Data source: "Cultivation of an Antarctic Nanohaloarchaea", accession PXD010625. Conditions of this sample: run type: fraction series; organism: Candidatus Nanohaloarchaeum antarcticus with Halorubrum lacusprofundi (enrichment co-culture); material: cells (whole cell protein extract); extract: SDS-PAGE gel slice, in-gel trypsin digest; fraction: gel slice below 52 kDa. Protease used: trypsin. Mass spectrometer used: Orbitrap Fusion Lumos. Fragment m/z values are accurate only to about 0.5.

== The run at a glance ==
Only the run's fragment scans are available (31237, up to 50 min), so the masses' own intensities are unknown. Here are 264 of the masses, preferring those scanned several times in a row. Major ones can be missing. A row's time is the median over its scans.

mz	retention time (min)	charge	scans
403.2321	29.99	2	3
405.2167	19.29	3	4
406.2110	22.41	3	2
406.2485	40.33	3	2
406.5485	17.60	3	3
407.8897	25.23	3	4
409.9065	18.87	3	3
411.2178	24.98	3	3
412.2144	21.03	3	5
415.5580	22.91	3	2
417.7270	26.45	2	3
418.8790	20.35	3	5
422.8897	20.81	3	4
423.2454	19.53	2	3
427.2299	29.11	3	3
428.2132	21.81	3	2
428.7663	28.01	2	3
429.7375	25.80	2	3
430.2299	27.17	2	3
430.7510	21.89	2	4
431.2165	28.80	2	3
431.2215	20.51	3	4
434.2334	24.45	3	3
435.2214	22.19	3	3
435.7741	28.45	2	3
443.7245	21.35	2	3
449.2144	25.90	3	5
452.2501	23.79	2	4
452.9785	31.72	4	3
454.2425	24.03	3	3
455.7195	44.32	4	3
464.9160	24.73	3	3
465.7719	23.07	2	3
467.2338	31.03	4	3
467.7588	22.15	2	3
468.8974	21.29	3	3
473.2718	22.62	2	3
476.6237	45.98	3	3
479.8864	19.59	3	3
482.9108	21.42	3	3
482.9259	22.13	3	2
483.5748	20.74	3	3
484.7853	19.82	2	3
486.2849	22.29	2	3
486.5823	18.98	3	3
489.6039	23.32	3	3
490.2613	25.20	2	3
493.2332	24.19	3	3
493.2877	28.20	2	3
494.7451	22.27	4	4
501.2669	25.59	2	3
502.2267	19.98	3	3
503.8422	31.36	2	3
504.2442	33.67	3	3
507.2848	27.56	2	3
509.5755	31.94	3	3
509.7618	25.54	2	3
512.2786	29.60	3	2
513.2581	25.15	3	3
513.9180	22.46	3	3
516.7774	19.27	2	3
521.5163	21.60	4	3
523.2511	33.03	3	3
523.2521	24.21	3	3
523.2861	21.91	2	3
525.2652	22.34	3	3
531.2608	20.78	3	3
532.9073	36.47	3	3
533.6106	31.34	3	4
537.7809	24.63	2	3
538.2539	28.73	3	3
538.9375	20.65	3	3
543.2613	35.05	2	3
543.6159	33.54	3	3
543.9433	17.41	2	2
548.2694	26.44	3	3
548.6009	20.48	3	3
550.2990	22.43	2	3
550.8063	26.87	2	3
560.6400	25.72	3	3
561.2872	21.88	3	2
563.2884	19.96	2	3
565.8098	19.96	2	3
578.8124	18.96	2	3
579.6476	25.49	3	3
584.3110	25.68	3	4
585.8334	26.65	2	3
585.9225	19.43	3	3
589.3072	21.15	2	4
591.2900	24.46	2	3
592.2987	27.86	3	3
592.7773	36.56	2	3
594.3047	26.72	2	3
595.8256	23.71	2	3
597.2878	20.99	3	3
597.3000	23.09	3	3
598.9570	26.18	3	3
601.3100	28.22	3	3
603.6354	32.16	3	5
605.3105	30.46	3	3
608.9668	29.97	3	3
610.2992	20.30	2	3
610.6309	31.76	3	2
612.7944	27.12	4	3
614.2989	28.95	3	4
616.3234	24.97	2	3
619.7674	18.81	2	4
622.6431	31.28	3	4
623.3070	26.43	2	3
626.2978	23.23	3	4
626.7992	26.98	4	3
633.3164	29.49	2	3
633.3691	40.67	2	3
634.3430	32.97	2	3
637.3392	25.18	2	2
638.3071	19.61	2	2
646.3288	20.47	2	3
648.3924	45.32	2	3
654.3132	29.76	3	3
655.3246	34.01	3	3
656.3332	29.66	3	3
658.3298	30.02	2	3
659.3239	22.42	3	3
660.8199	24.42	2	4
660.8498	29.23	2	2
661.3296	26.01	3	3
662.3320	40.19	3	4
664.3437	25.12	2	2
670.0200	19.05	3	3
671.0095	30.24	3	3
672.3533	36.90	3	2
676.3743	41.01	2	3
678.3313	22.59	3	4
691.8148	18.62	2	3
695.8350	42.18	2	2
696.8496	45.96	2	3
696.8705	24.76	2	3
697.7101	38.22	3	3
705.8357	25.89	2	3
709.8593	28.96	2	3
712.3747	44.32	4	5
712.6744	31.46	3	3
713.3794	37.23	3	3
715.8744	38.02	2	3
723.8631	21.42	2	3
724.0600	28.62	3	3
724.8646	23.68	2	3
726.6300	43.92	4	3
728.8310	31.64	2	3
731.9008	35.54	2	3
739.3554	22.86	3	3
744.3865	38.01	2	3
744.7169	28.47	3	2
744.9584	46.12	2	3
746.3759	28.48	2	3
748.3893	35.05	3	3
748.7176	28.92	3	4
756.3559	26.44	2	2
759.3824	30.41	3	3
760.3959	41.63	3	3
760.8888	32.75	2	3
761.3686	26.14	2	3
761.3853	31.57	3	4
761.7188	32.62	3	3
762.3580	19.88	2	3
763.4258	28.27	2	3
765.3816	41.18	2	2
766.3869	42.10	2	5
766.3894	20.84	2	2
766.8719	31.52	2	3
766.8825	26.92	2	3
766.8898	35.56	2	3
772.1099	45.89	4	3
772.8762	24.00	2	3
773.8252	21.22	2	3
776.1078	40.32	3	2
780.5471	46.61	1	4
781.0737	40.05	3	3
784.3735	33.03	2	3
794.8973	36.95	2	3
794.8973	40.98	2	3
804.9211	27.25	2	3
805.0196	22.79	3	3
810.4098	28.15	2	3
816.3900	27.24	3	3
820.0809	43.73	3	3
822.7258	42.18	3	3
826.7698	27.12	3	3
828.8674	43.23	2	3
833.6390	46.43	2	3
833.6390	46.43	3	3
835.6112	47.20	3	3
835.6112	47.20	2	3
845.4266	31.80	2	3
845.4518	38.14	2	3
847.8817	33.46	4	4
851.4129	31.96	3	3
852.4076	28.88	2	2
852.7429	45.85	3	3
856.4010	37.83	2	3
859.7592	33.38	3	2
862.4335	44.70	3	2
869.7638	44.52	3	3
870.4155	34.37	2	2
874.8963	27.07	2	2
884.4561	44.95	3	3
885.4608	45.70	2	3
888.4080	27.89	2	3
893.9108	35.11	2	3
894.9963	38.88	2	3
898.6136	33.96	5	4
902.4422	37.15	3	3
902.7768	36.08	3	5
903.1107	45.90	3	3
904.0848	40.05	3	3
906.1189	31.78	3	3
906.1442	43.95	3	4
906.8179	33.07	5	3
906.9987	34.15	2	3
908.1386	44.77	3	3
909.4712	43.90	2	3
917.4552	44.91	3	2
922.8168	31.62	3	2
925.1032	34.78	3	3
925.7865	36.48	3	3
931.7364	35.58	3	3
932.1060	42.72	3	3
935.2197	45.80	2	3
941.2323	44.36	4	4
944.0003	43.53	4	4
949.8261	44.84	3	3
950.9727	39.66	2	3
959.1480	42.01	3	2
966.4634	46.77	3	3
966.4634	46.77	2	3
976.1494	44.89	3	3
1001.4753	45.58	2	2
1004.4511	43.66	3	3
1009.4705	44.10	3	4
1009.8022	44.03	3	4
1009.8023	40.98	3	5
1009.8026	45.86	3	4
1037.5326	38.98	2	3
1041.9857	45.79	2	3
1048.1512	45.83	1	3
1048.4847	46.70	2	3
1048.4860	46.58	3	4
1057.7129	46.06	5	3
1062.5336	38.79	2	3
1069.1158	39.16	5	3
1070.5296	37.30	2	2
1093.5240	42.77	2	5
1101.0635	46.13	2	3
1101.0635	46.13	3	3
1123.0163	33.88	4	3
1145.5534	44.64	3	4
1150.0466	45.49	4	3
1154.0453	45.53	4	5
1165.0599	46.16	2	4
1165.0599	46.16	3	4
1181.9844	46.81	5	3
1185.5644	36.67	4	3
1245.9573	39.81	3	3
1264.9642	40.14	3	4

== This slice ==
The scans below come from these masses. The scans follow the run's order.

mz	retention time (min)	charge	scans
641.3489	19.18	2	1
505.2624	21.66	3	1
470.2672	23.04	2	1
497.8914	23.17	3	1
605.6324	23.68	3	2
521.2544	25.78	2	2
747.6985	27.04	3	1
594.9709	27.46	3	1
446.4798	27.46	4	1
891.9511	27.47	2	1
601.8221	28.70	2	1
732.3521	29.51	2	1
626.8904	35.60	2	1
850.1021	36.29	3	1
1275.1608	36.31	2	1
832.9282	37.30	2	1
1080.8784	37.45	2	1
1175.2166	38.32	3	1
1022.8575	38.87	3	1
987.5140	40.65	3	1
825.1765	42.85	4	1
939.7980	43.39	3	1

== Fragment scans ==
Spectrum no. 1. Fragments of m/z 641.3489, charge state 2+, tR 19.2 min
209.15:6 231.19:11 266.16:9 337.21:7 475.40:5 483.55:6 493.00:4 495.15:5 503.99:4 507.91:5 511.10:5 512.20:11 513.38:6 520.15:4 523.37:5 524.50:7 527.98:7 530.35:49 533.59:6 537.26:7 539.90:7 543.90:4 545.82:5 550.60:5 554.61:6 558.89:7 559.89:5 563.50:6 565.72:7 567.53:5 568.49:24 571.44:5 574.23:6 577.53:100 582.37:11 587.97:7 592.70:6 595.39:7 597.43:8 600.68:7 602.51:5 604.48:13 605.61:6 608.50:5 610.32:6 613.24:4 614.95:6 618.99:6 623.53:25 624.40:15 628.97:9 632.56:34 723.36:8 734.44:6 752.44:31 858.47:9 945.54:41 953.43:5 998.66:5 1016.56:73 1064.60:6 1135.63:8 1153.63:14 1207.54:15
Interpretation: KHASSQIPTNAK - almost certain, 99%
Annotated peaks:
b2: 266.16
b3: 337.21
y5: 530.35
b11 2+ or y11-H2O 2+: 568.49
y11 2+: 577.53
parent-H2O 2+: 632.56
b7-H2O: 734.44
b7: 752.44
y8: 858.47
y9: 945.54
y10: 1016.56
b10: 1064.60
b11: 1135.63
y11: 1153.63

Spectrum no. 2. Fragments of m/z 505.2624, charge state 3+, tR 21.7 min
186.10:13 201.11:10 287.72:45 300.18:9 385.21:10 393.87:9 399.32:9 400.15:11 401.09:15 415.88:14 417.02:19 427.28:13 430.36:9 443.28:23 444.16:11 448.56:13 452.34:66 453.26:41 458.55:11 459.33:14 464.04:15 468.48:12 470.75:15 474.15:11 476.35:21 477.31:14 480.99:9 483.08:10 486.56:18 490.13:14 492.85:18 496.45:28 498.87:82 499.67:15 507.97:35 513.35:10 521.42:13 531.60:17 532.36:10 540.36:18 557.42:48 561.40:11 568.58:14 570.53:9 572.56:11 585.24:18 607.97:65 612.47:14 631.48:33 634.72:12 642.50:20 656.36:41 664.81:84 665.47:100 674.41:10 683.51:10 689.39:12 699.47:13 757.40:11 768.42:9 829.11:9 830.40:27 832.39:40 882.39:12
Interpretation: GKNTVEVPDGRADR - almost certain, 99%
Annotated peaks:
b2: 186.10
b4 2+: 201.11
y5 2+: 287.72
b3: 300.18
y7 2+: 393.87
b4: 401.09
y8 2+: 443.28
b9 2+: 470.75
y9 2+: 507.97
y10 2+: 557.42
y11 2+: 607.97
y12 2+: 664.81
y6: 689.39

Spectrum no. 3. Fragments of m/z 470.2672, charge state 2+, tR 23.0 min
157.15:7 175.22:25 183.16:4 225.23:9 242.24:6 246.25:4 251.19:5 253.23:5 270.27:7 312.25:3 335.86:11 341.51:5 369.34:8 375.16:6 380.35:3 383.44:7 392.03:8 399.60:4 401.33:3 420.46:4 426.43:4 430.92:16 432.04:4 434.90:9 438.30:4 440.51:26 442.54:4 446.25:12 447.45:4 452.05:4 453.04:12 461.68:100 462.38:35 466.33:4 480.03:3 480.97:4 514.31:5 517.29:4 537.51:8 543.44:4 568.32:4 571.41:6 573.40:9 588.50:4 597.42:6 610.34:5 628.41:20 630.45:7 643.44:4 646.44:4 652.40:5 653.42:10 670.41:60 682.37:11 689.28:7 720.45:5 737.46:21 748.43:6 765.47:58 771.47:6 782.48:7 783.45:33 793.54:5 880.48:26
Interpretation: RIPGFGHR - almost certain, 98%
Annotated peaks:
y1-H2O: 157.15
y1: 175.22
a2: 242.24
b2-NH3: 253.23
b2: 270.27
y2: 312.25
y6 2+: 335.86
y3: 369.34
parent-H2O 2+: 461.68
a5: 543.44
b5: 571.41
y5: 573.40
b6-H2O: 610.34
b6: 628.41
y6-H2O: 652.40
y6-NH3: 653.42
y6: 670.41
a7: 737.46
b7-NH3: 748.43
b7: 765.47
y7: 783.45

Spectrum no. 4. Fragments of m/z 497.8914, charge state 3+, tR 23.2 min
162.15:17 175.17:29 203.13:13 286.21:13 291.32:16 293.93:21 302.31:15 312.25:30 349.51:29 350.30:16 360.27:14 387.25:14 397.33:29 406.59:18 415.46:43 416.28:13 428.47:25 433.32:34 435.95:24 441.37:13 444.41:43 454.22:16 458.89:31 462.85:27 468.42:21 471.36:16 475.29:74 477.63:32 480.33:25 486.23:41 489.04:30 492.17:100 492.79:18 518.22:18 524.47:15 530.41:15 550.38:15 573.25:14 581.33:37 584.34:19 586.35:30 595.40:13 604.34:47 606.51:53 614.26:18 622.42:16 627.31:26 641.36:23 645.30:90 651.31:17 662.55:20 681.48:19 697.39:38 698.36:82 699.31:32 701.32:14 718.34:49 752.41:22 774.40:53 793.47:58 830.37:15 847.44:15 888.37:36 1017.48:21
Interpretation: ERFPDENEYHR - almost certain, 99%
Annotated peaks:
y1: 175.17
b2: 286.21
y2: 312.25
b3: 433.32
b7-H2O 2+: 435.95
y3: 475.29
parent-H2O 3+: 492.17
y8 2+ or b4: 530.41
y4: 604.34
b5-H2O: 627.31
b5: 645.30
y5-NH3: 701.32
y5: 718.34
b6: 774.40
y6-NH3: 830.37
y6: 847.44
b7: 888.37
b8: 1017.48

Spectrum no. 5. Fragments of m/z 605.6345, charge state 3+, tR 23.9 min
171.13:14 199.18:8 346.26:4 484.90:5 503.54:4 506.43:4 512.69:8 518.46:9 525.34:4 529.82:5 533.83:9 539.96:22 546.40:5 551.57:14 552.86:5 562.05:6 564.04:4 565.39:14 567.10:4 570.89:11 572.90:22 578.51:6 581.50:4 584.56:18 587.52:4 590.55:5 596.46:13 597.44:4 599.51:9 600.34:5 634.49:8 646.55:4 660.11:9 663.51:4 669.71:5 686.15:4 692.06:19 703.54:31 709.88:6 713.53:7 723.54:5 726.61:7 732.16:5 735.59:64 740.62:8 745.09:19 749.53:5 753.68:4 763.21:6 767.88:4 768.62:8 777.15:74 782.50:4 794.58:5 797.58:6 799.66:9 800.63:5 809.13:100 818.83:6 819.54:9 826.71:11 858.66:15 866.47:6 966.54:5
Interpretation: VVM(+15.99)SGGTM(+15.99)RDDKAFLR - almost certain, 99%
Annotated peaks:
a2: 171.13
b2: 199.18
b3: 346.26
y4: 506.43
b10 2+: 533.83
y14 3+: 539.96
y15 3+: 572.90
y9 2+: 584.56
y5: 634.49
y11 2+: 663.51
y12 2+: 692.06
y13 2+: 735.59
y6: 749.53
y14 2+: 809.13
y15 2+: 858.66

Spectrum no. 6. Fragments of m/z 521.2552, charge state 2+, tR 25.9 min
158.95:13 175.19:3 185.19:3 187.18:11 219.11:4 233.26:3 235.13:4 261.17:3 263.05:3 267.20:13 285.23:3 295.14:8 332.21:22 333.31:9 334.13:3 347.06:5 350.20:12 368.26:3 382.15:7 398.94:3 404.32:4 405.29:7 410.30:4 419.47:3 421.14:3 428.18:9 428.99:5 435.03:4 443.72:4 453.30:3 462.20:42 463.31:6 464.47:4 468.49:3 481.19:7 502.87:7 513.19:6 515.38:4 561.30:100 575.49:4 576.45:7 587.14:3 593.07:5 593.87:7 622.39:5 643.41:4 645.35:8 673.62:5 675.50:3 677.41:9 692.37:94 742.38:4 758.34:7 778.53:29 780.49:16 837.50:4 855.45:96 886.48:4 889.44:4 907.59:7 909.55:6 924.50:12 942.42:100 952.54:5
Interpretation: VSYMVESAR - almost certain, 99%
Annotated peaks:
y1: 175.19
b2: 187.18
b3-H2O: 332.21
b3: 350.20
y7 2+: 428.18
y4: 462.20
b4: 481.19
y5: 561.30
y6: 692.37
y7-H2O: 837.50
y7: 855.45
y8-H2O: 924.50
y8: 942.42

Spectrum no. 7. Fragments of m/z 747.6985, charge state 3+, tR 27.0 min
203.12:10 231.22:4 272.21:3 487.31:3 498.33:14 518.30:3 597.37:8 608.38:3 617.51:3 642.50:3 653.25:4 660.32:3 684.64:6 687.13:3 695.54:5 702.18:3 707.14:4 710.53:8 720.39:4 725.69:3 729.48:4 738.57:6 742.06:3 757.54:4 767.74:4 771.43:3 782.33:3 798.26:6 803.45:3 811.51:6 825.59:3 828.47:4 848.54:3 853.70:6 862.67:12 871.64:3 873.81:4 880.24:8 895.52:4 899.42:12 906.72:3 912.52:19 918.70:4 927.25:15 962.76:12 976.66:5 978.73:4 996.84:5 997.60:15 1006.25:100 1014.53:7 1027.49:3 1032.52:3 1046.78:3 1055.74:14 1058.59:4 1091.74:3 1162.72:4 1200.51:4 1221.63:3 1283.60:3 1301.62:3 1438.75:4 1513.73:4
Interpretation: MVSAEERPQTDGETIVPPER - almost certain, 99%
Annotated peaks:
a2: 203.12
b2: 231.22
y4: 498.33
b5: 518.30
y5: 597.37
y6: 710.53
b7: 803.45
y7: 811.51
y15 2+: 862.67
y16 2+: 927.25
y17 2+: 962.76
y9: 997.60
y18 2+: 1006.25
y19 2+: 1055.74
b12-H2O: 1283.60
b12: 1301.62
y13: 1438.75
b14-H2O: 1513.73

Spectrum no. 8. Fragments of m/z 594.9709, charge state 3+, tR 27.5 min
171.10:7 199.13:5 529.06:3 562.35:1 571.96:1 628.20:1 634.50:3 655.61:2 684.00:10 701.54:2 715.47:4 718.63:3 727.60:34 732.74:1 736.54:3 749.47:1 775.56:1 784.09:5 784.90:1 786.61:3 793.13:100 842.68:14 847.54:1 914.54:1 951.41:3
Against scan 5, the neutral mass is about 31.99 Da lighter. Recurring here: that scan's b2, y5 and y6. Moved by the same mass, divided by the ion's charge: scan 5's y14 2+ to 793.13, y14 3+ to 529.06, y15 2+ to 842.68.
Interpretation: VVMSGGTMRDDKAFLR - highly likely, 90%
Annotated peaks:
a2: 171.10
b2: 199.13
y14 3+: 529.06
y5: 634.50
y11 2+: 655.61
y12 2+: 684.00
y13-H2O 2+: 718.63
y13 2+: 727.60
y6: 749.47
y14-H2O 2+: 784.09
y14 2+: 793.13
y15 2+: 842.68

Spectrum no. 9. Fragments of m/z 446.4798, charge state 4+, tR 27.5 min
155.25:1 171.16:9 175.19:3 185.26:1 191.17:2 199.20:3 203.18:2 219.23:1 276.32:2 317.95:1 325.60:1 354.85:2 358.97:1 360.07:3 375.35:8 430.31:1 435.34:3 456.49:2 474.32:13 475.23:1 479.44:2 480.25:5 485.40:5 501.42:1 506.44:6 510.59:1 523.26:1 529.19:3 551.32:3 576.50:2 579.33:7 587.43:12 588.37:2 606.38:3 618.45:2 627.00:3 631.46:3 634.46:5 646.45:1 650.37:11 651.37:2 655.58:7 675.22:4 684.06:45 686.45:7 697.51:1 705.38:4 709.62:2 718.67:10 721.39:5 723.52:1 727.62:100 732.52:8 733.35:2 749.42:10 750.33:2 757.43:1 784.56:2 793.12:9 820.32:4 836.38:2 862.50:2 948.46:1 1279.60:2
Same neutral mass as scan 8, in a different charge state and at about the same time. Recurring here: scan 8's b2, y5, y6, y11 2+, y12 2+, y13 2+ and y14 2+.
Interpretation: VVMSGGTMRDDKAFLR - almost certain, 99%
Annotated peaks:
a2: 171.16
y1: 175.19
b2: 199.20
y6 2+: 375.35
y3: 435.34
b5: 474.32
b5 isotope: 475.23
y4: 506.44
y9 2+: 576.50
y10 2+: 627.00
y5: 634.46
y11 2+: 655.58
y12 2+: 684.06
y13-H2O 2+: 718.67
y13 2+: 727.62
y6-NH3: 732.52
y6-NH3 isotope: 733.35
y6: 749.42
y6 isotope: 750.33
y14 2+: 793.12

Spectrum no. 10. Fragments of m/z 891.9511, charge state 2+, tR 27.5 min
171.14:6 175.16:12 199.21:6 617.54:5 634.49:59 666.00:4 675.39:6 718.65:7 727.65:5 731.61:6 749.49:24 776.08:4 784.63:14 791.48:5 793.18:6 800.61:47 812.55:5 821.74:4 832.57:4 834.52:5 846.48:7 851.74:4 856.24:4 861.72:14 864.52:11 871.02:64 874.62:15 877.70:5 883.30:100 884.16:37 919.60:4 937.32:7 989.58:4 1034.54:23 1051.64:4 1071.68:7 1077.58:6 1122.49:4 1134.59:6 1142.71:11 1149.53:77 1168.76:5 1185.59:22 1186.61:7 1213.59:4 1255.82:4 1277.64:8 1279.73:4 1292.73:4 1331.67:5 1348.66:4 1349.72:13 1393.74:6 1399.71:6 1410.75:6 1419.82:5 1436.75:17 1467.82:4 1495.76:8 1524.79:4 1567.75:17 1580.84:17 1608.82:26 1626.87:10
The same neutral mass as scan 9, in a different charge state and at about the same time. Recurring here: that scan's b2, y1, y5, y6, y13 2+ and y14 2+.
Interpretation: VVMSGGTMRDDKAFLR - almost certain, 99%
Annotated peaks:
a2: 171.14
y1: 175.16
b2: 199.21
y5: 634.49
y13 2+: 727.65
y6-H2O: 731.61
y6: 749.49
y14 2+: 793.18
y7-H2O: 846.48
y7: 864.52
parent-H2O 2+: 883.30
b9: 919.60
b10: 1034.54
y9-NH3: 1134.59
b11: 1149.53
b12: 1277.64
y11-NH3: 1292.73
b13-NH3: 1331.67
b13: 1348.66
y12-NH3: 1349.72
y13-NH3: 1436.75
a14: 1467.82
b14: 1495.76
y14-NH3: 1567.75
a15: 1580.84
b15: 1608.82

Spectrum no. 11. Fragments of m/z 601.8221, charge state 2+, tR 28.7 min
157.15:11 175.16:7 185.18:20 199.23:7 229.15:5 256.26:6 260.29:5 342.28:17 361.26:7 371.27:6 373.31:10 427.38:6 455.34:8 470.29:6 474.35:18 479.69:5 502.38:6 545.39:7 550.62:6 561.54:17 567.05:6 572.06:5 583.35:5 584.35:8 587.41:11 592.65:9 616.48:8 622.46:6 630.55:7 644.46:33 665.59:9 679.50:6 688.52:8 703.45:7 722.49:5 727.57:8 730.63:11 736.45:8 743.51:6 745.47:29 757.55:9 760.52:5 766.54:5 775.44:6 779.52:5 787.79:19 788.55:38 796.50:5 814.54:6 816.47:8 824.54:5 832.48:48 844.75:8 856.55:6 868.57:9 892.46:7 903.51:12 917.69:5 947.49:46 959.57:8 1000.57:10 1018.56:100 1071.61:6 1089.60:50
Interpretation: IAADSTGILADR - almost certain, 99%
Annotated peaks:
a2 or y1-H2O: 157.15
y1: 175.16
b2: 185.18
b3: 256.26
y3: 361.26
b4: 371.27
y7 2+: 373.31
y4: 474.35
y11 2+: 545.39
y5: 587.41
parent-H2O 2+: 592.65
b7: 616.48
y6: 644.46
y7: 745.47
b9-H2O: 824.54
y8: 832.48
y9: 947.49
y10-H2O or a11: 1000.57
y10: 1018.56
y11-H2O: 1071.61
y11: 1089.60

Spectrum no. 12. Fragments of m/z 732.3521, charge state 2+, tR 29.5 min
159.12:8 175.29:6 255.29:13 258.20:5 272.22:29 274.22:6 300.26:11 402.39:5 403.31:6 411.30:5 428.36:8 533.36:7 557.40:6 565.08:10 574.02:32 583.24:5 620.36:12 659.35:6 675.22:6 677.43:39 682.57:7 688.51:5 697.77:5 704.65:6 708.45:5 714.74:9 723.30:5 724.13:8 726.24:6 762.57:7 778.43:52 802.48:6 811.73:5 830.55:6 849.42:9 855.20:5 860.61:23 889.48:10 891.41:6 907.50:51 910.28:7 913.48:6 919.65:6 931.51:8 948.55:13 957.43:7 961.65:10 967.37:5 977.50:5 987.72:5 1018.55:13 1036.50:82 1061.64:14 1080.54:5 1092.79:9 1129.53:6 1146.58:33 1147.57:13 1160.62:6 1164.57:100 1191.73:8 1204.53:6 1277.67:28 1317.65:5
Interpretation: WLQEETGSMQVR - almost certain, 99%
Annotated peaks:
y1: 175.29
a2: 272.22
y2: 274.22
b2: 300.26
y3: 402.39
b3-NH3: 411.30
b3: 428.36
y4: 533.36
b4: 557.40
y10-H2O 2+: 574.02
y5: 620.36
y6-H2O: 659.35
y6: 677.43
y7: 778.43
y8-H2O: 889.48
y8: 907.50
b8-H2O: 913.48
b8: 931.51
y9-H2O: 1018.55
y9: 1036.50
y10-H2O: 1146.58
y10: 1164.57
y11: 1277.67

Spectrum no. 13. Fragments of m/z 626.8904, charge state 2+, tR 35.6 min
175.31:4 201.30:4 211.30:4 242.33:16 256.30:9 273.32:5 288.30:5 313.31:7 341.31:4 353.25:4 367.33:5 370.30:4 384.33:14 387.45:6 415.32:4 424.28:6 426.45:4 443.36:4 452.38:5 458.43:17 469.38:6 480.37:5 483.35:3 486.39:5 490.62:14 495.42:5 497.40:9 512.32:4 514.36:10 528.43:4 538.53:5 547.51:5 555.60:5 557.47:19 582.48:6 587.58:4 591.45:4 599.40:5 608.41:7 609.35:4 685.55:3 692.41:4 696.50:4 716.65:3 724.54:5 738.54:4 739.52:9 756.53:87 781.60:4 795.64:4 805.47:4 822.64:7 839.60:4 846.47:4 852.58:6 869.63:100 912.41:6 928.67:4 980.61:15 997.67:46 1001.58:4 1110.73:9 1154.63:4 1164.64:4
Interpretation: AALQLQAVAVLR - almost certain, 99%
Annotated peaks:
y1: 175.31
b3: 256.30
y2: 288.30
b4-NH3: 367.33
y3-NH3: 370.30
b4: 384.33
y3: 387.45
y4: 458.43
a5: 469.38
b5-NH3: 480.37
b5: 497.40
y5: 557.47
y11 2+: 591.45
b6-NH3: 608.41
b7: 696.50
y7-H2O: 738.54
y7-NH3: 739.52
y7: 756.53
b8: 795.64
y8-NH3: 852.58
y8: 869.63
y9-NH3: 980.61
y9: 997.67
y10: 1110.73

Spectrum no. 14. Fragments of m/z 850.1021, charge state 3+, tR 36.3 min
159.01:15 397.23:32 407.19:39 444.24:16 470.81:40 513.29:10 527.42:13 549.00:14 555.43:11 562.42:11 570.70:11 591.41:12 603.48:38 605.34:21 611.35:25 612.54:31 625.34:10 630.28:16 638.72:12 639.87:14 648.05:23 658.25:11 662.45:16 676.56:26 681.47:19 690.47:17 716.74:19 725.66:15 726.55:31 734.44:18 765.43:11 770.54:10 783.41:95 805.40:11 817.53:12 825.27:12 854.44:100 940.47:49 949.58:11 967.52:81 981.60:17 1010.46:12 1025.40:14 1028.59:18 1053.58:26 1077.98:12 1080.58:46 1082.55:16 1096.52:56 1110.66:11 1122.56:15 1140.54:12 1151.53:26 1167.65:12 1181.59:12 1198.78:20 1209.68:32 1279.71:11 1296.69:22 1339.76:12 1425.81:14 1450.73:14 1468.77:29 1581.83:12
Interpretation: GVPAVHEQYDISTAILAGDTLYSK - almost certain, 99%
Annotated peaks:
y3: 397.23
b10 2+: 549.00
b11 2+: 605.34
y5: 611.35
b12-H2O 2+: 639.87
b7 or b13-H2O 2+: 690.47
y7-H2O: 765.43
y7: 783.41
y8: 854.44
y9-H2O: 949.58
y9: 967.52
b9: 981.60
y10: 1080.58
b10: 1096.52
y11: 1151.53
a11: 1181.59
b11: 1209.68
b12: 1296.69
y13: 1339.76
b14-H2O: 1450.73
b14: 1468.77
b15: 1581.83

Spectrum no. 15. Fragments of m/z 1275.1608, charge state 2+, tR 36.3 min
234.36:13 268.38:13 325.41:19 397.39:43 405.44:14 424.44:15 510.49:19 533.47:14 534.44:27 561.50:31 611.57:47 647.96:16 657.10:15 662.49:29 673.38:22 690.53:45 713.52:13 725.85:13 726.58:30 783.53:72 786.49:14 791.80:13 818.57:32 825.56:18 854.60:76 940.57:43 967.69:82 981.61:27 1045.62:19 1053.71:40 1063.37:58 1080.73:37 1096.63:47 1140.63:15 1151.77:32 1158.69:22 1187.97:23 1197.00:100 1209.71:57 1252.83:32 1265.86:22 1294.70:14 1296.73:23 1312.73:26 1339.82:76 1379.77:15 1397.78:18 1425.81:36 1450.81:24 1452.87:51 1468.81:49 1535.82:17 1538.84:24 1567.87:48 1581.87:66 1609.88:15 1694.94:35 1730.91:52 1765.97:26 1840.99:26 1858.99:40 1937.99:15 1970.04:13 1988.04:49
Interpretation: GVPAVHEQYDISTAILAGDTLYSK via the M+1 peak - highly likely, 90%
Annotated peaks:
y2: 234.36
b4: 325.41
y3: 397.39
b5: 424.44
y4: 510.49
a6: 533.47
b6: 561.50
y5: 611.57
a7: 662.49
b7: 690.53
y6: 726.58
y7: 783.53
b15 2+: 791.80
b8: 818.57
y8: 854.60
y9: 967.69
b9: 981.61
y19 2+: 1063.37
y10: 1080.73
b10: 1096.63
y11: 1151.77
y22 2+: 1197.00
b11: 1209.71
y12: 1252.83
parent-H2O 2+: 1265.86
b12: 1296.73
y13: 1339.82
b13-H2O: 1379.77
b13: 1397.78
b14-H2O: 1450.81
y14: 1452.87
b14: 1468.81
y15: 1567.87
b15: 1581.87
b16: 1694.94
y16: 1730.91
b17: 1765.97
y17-H2O: 1840.99
y17: 1858.99
b19: 1937.99
y18-H2O: 1970.04
y18: 1988.04

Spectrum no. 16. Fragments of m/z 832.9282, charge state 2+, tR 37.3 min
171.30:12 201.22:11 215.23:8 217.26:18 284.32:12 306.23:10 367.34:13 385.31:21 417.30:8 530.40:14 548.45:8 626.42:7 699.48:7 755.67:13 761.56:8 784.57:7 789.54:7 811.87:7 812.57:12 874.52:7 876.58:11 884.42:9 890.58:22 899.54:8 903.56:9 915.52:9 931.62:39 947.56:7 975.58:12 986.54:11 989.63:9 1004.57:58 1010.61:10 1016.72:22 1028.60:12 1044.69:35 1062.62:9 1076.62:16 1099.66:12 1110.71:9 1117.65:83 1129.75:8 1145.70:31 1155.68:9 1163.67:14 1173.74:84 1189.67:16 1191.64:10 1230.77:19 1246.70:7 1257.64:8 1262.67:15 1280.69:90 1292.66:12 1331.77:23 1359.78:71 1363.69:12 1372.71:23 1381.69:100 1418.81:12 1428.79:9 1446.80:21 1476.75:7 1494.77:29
Interpretation: GILTYLNRIEGESEA - almost certain, 99%
Annotated peaks:
b2: 171.30
y2-H2O: 201.22
b3: 284.32
y3: 306.23
b4-H2O: 367.34
b4: 385.31
y4-H2O: 417.30
b5-H2O: 530.40
b5: 548.45
y8: 890.58
b8: 931.62
y9-H2O: 986.54
y9: 1004.57
a9: 1016.72
b9: 1044.69
y10-H2O: 1099.66
y10: 1117.65
a10: 1145.70
b10-H2O: 1155.68
b10: 1173.74
b11: 1230.77
y11-H2O: 1262.67
y11: 1280.69
a12: 1331.77
b12: 1359.78
y12-H2O: 1363.69
y12: 1381.69
a13: 1418.81
b13-H2O: 1428.79
b13: 1446.80
y13-H2O: 1476.75
y13: 1494.77

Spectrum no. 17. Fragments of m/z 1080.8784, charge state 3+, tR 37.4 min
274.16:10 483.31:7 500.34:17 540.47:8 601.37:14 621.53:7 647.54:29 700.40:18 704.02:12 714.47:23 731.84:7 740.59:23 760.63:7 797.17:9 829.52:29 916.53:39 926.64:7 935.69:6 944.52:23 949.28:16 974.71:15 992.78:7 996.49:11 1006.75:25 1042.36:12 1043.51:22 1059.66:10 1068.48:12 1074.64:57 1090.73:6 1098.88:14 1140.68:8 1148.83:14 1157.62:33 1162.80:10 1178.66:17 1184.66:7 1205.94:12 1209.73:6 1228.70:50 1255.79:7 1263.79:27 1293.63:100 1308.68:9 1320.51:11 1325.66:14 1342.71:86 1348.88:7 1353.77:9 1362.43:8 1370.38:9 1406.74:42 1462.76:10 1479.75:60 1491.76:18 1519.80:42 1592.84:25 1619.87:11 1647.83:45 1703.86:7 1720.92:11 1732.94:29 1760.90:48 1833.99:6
Interpretation: SLDRLDTDYVDLLQLHNANVDDITPEVR via the M+1 peak - almost certain, 99%
Annotated peaks:
y2: 274.16
y4-NH3: 483.31
y4: 500.34
b9 2+: 540.47
y5: 601.37
b11 2+: 647.54
b6: 700.40
b12 2+: 704.02
y6: 714.47
y13 2+: 740.59
b13 2+: 760.63
y14 2+: 797.17
y7: 829.52
b8: 916.53
y8-H2O: 926.64
y8: 944.52
b17 2+: 1006.75
b18 2+: 1042.36
y9: 1043.51
parent-H2O 3+: 1074.64
b20 2+: 1148.83
y10: 1157.62
y20 2+: 1162.80
b10: 1178.66
y11: 1228.70
b22 2+: 1263.79
b11: 1293.63
b23 2+: 1320.51
y12-NH3: 1325.66
y12: 1342.71
b12: 1406.74
y25 2+ or y13-NH3: 1462.76
y13: 1479.75
a13: 1491.76
b13: 1519.80
y14: 1592.84
b14: 1647.83
y15-NH3: 1703.86
y15: 1720.92
b15: 1760.90
y16: 1833.99

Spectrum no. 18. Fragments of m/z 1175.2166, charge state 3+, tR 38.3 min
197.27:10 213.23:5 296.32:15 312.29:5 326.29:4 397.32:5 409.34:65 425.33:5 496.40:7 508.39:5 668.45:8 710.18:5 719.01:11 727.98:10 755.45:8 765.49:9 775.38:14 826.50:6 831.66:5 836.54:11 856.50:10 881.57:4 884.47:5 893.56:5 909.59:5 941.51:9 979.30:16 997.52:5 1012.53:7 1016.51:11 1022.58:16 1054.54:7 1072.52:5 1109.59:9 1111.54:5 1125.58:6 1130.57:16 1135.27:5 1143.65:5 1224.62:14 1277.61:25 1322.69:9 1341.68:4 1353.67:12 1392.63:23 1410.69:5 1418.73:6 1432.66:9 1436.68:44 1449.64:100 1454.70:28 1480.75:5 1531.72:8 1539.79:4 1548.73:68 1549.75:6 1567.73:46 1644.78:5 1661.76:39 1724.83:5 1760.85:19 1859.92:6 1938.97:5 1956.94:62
Interpretation: LPDVAGPDAGESDETIPVVLVGDFNC(+57.02)TSGSDPHR - almost certain, 99%
Annotated peaks:
b4 2+: 213.23
y2: 312.29
b3: 326.29
a4: 397.32
y3: 409.34
b4: 425.33
b5: 496.40
y6: 668.45
b15 2+: 727.98
y7: 755.45
b8: 765.49
y15 2+: 831.66
b9: 836.54
y8: 856.50
b10: 893.56
y18 2+: 979.30
y9: 1016.51
b11: 1022.58
b12: 1109.59
y10: 1130.57
b13: 1224.62
y11: 1277.61
b14: 1353.67
y12: 1392.63
y13-NH3: 1432.66
b15-H2O: 1436.68
y13: 1449.64
b15: 1454.70
y14-NH3: 1531.72
a16: 1539.79
y14: 1548.73
b16: 1567.73
y15-NH3: 1644.78
y15: 1661.76
y16: 1760.85
y17: 1859.92
y18-H2O: 1938.97
y18: 1956.94

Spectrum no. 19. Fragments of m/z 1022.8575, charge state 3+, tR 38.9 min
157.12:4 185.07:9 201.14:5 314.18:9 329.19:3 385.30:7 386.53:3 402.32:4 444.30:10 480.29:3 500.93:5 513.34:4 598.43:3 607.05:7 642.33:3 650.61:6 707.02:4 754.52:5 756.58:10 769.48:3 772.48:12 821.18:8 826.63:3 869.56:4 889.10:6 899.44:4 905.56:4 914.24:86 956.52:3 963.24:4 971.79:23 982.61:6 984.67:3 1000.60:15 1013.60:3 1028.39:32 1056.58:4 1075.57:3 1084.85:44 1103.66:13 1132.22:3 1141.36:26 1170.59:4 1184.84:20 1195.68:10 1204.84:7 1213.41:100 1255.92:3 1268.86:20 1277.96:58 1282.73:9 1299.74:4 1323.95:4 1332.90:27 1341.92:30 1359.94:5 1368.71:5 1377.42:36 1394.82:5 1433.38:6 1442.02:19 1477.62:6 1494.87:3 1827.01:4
Interpretation: LAEAQEGSILLDGEEVLSPDLDVNDLRR - almost certain, 99%
Annotated peaks:
b2: 185.07
b3: 314.18
b4: 385.30
y3: 444.30
y8 2+: 500.93
b5: 513.34
y10 2+: 607.05
b6: 642.33
y12 2+: 707.02
y6-H2O: 754.52
y13 2+: 756.58
y6: 772.48
y14 2+: 821.18
y7-H2O: 869.56
b9: 899.44
y16 2+: 914.24
y17 2+: 971.79
y8-H2O: 982.61
y8: 1000.60
y18 2+: 1028.39
y19-H2O 2+: 1075.57
y19 2+: 1084.85
y20-H2O 2+: 1132.22
y20 2+: 1141.36
y21 2+: 1184.84
y10-NH3: 1195.68
y22 2+: 1213.41
y23-H2O 2+: 1268.86
y23 2+: 1277.96
y11-NH3: 1282.73
y11: 1299.74
y24-H2O 2+: 1332.90
y24 2+: 1341.92
y25 2+: 1377.42
y12-H2O: 1394.82
y26 2+: 1442.02
y13-NH3: 1494.87
y16: 1827.01

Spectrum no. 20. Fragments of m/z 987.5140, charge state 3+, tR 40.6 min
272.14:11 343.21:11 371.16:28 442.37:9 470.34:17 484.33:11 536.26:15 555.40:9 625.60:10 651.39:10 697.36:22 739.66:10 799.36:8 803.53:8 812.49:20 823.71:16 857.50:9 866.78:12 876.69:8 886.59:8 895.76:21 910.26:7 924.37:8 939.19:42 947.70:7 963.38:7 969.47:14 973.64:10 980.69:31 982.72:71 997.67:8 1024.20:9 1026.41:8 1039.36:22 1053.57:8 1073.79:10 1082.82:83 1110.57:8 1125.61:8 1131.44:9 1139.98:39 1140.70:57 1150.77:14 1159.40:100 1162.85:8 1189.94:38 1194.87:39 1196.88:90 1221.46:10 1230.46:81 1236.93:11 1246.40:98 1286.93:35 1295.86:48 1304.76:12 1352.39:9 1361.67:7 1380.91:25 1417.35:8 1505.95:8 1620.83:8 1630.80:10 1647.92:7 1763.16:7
Interpretation: VGDVVVLDSLSSGSPANLAGSIRDDLTFR - almost certain, 99%
Annotated peaks:
b3: 272.14
a4: 343.21
b4: 371.16
b5: 470.34
y4: 536.26
y5: 651.39
y13 2+: 739.66
b17 2+: 799.36
y15 2+: 823.71
y16 2+: 866.78
y17-H2O 2+: 886.59
y17 2+: 895.76
y18 2+: 939.19
b21 2+: 963.38
a10: 969.47
y19-H2O 2+: 973.64
y19 2+: 982.72
b10: 997.67
y20 2+: 1039.36
y21-H2O 2+: 1073.79
y21 2+: 1082.82
y22 2+: 1139.98
y23 2+: 1196.88
y24 2+: 1246.40
y25 2+: 1295.86

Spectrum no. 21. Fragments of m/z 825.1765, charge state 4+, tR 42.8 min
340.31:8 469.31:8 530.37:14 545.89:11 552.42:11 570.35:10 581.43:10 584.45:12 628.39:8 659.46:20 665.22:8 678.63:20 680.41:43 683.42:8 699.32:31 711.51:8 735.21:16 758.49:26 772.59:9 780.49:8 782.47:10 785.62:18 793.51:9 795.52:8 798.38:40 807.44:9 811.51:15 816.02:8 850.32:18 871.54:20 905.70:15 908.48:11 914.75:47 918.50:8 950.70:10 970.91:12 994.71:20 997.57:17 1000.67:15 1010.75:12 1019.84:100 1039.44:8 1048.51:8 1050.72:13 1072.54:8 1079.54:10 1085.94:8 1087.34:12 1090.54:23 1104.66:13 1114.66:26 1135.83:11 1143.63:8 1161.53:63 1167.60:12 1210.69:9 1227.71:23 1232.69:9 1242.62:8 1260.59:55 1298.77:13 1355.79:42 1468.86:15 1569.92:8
Interpretation: LGYEPKDDGDAVPIEETLGALNELVEAGKVR - almost certain, 99%
Annotated peaks:
y5: 530.37
b10 2+: 545.89
b11 2+: 581.43
y6: 659.46
y13 2+: 678.63
y19 3+: 680.41
y7: 758.49
y15 2+: 785.62
y16 2+: 850.32
y8: 871.54
y17-H2O 2+: 905.70
y17 2+: 914.75
b8: 918.50
y9 or b19 2+: 1000.67
y19-H2O 2+: 1010.75
y19 2+: 1019.84
b10-H2O: 1072.54
b10: 1090.54
y21 2+: 1104.66
y10: 1114.66
b11-H2O: 1143.63
b11: 1161.53
y11-NH3: 1210.69
y11: 1227.71
b12-H2O: 1242.62
b12: 1260.59
y12: 1298.77
y13: 1355.79
y14: 1468.86
y15: 1569.92

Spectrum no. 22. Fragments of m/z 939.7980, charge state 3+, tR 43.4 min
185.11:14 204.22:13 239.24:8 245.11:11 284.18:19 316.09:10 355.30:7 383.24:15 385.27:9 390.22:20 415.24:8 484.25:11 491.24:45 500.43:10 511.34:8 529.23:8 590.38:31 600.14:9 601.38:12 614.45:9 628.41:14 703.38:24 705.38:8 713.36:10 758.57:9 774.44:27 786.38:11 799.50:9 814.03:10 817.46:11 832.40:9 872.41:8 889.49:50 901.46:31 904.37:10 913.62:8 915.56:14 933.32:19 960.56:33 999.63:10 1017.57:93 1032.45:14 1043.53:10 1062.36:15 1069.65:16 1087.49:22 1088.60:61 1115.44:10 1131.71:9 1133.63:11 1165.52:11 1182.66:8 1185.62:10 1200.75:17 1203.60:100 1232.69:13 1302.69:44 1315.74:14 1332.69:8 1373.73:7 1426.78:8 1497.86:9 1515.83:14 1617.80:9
Interpretation: IAVVTGSGTDWLDEAVDAGADALVTGEGK - almost certain, 99%
Annotated peaks:
b2: 185.11
y2: 204.22
b3: 284.18
y3-NH3: 316.09
a4: 355.30
b4: 383.24
y4: 390.22
b5: 484.25
y5: 491.24
y6: 590.38
b7: 628.41
y7: 703.38
b15 2+: 758.57
y8: 774.44
b9: 786.38
y9-NH3: 872.41
y9: 889.49
b10: 901.46
y10: 960.56
y11: 1017.57
b11-H2O: 1069.65
b11: 1087.49
y12: 1088.60
b12-H2O: 1182.66
y13-H2O: 1185.62
b12: 1200.75
y13: 1203.60
y14: 1302.69
b13: 1315.74
y15: 1373.73
b14-H2O: 1426.78
b15: 1515.83
y17: 1617.80

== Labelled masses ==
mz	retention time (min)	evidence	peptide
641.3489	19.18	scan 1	KHASSQIPTNAK
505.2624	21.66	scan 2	GKNTVEVPDGRADR
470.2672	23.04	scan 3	RIPGFGHR
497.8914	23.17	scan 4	ERFPDENEYHR
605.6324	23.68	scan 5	VVM(+15.99)SGGTM(+15.99)RDDKAFLR
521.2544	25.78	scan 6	VSYMVESAR
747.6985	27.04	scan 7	MVSAEERPQTDGETIVPPER
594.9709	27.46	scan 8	VVMSGGTMRDDKAFLR
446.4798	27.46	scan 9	VVMSGGTMRDDKAFLR
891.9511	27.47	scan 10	VVMSGGTMRDDKAFLR
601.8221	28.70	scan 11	IAADSTGILADR
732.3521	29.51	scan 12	WLQEETGSMQVR
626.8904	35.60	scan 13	AALQLQAVAVLR
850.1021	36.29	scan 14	GVPAVHEQYDISTAILAGDTLYSK
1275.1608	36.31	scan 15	GVPAVHEQYDISTAILAGDTLYSK via the M+1 peak
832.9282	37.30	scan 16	GILTYLNRIEGESEA
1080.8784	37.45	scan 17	SLDRLDTDYVDLLQLHNANVDDITPEVR via the M+1 peak
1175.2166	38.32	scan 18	LPDVAGPDAGESDETIPVVLVGDFNC(+57.02)TSGSDPHR
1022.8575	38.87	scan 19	LAEAQEGSILLDGEEVLSPDLDVNDLRR
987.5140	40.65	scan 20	VGDVVVLDSLSSGSPANLAGSIRDDLTFR
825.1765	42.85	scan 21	LGYEPKDDGDAVPIEETLGALNELVEAGKVR
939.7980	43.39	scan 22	IAVVTGSGTDWLDEAVDAGADALVTGEGK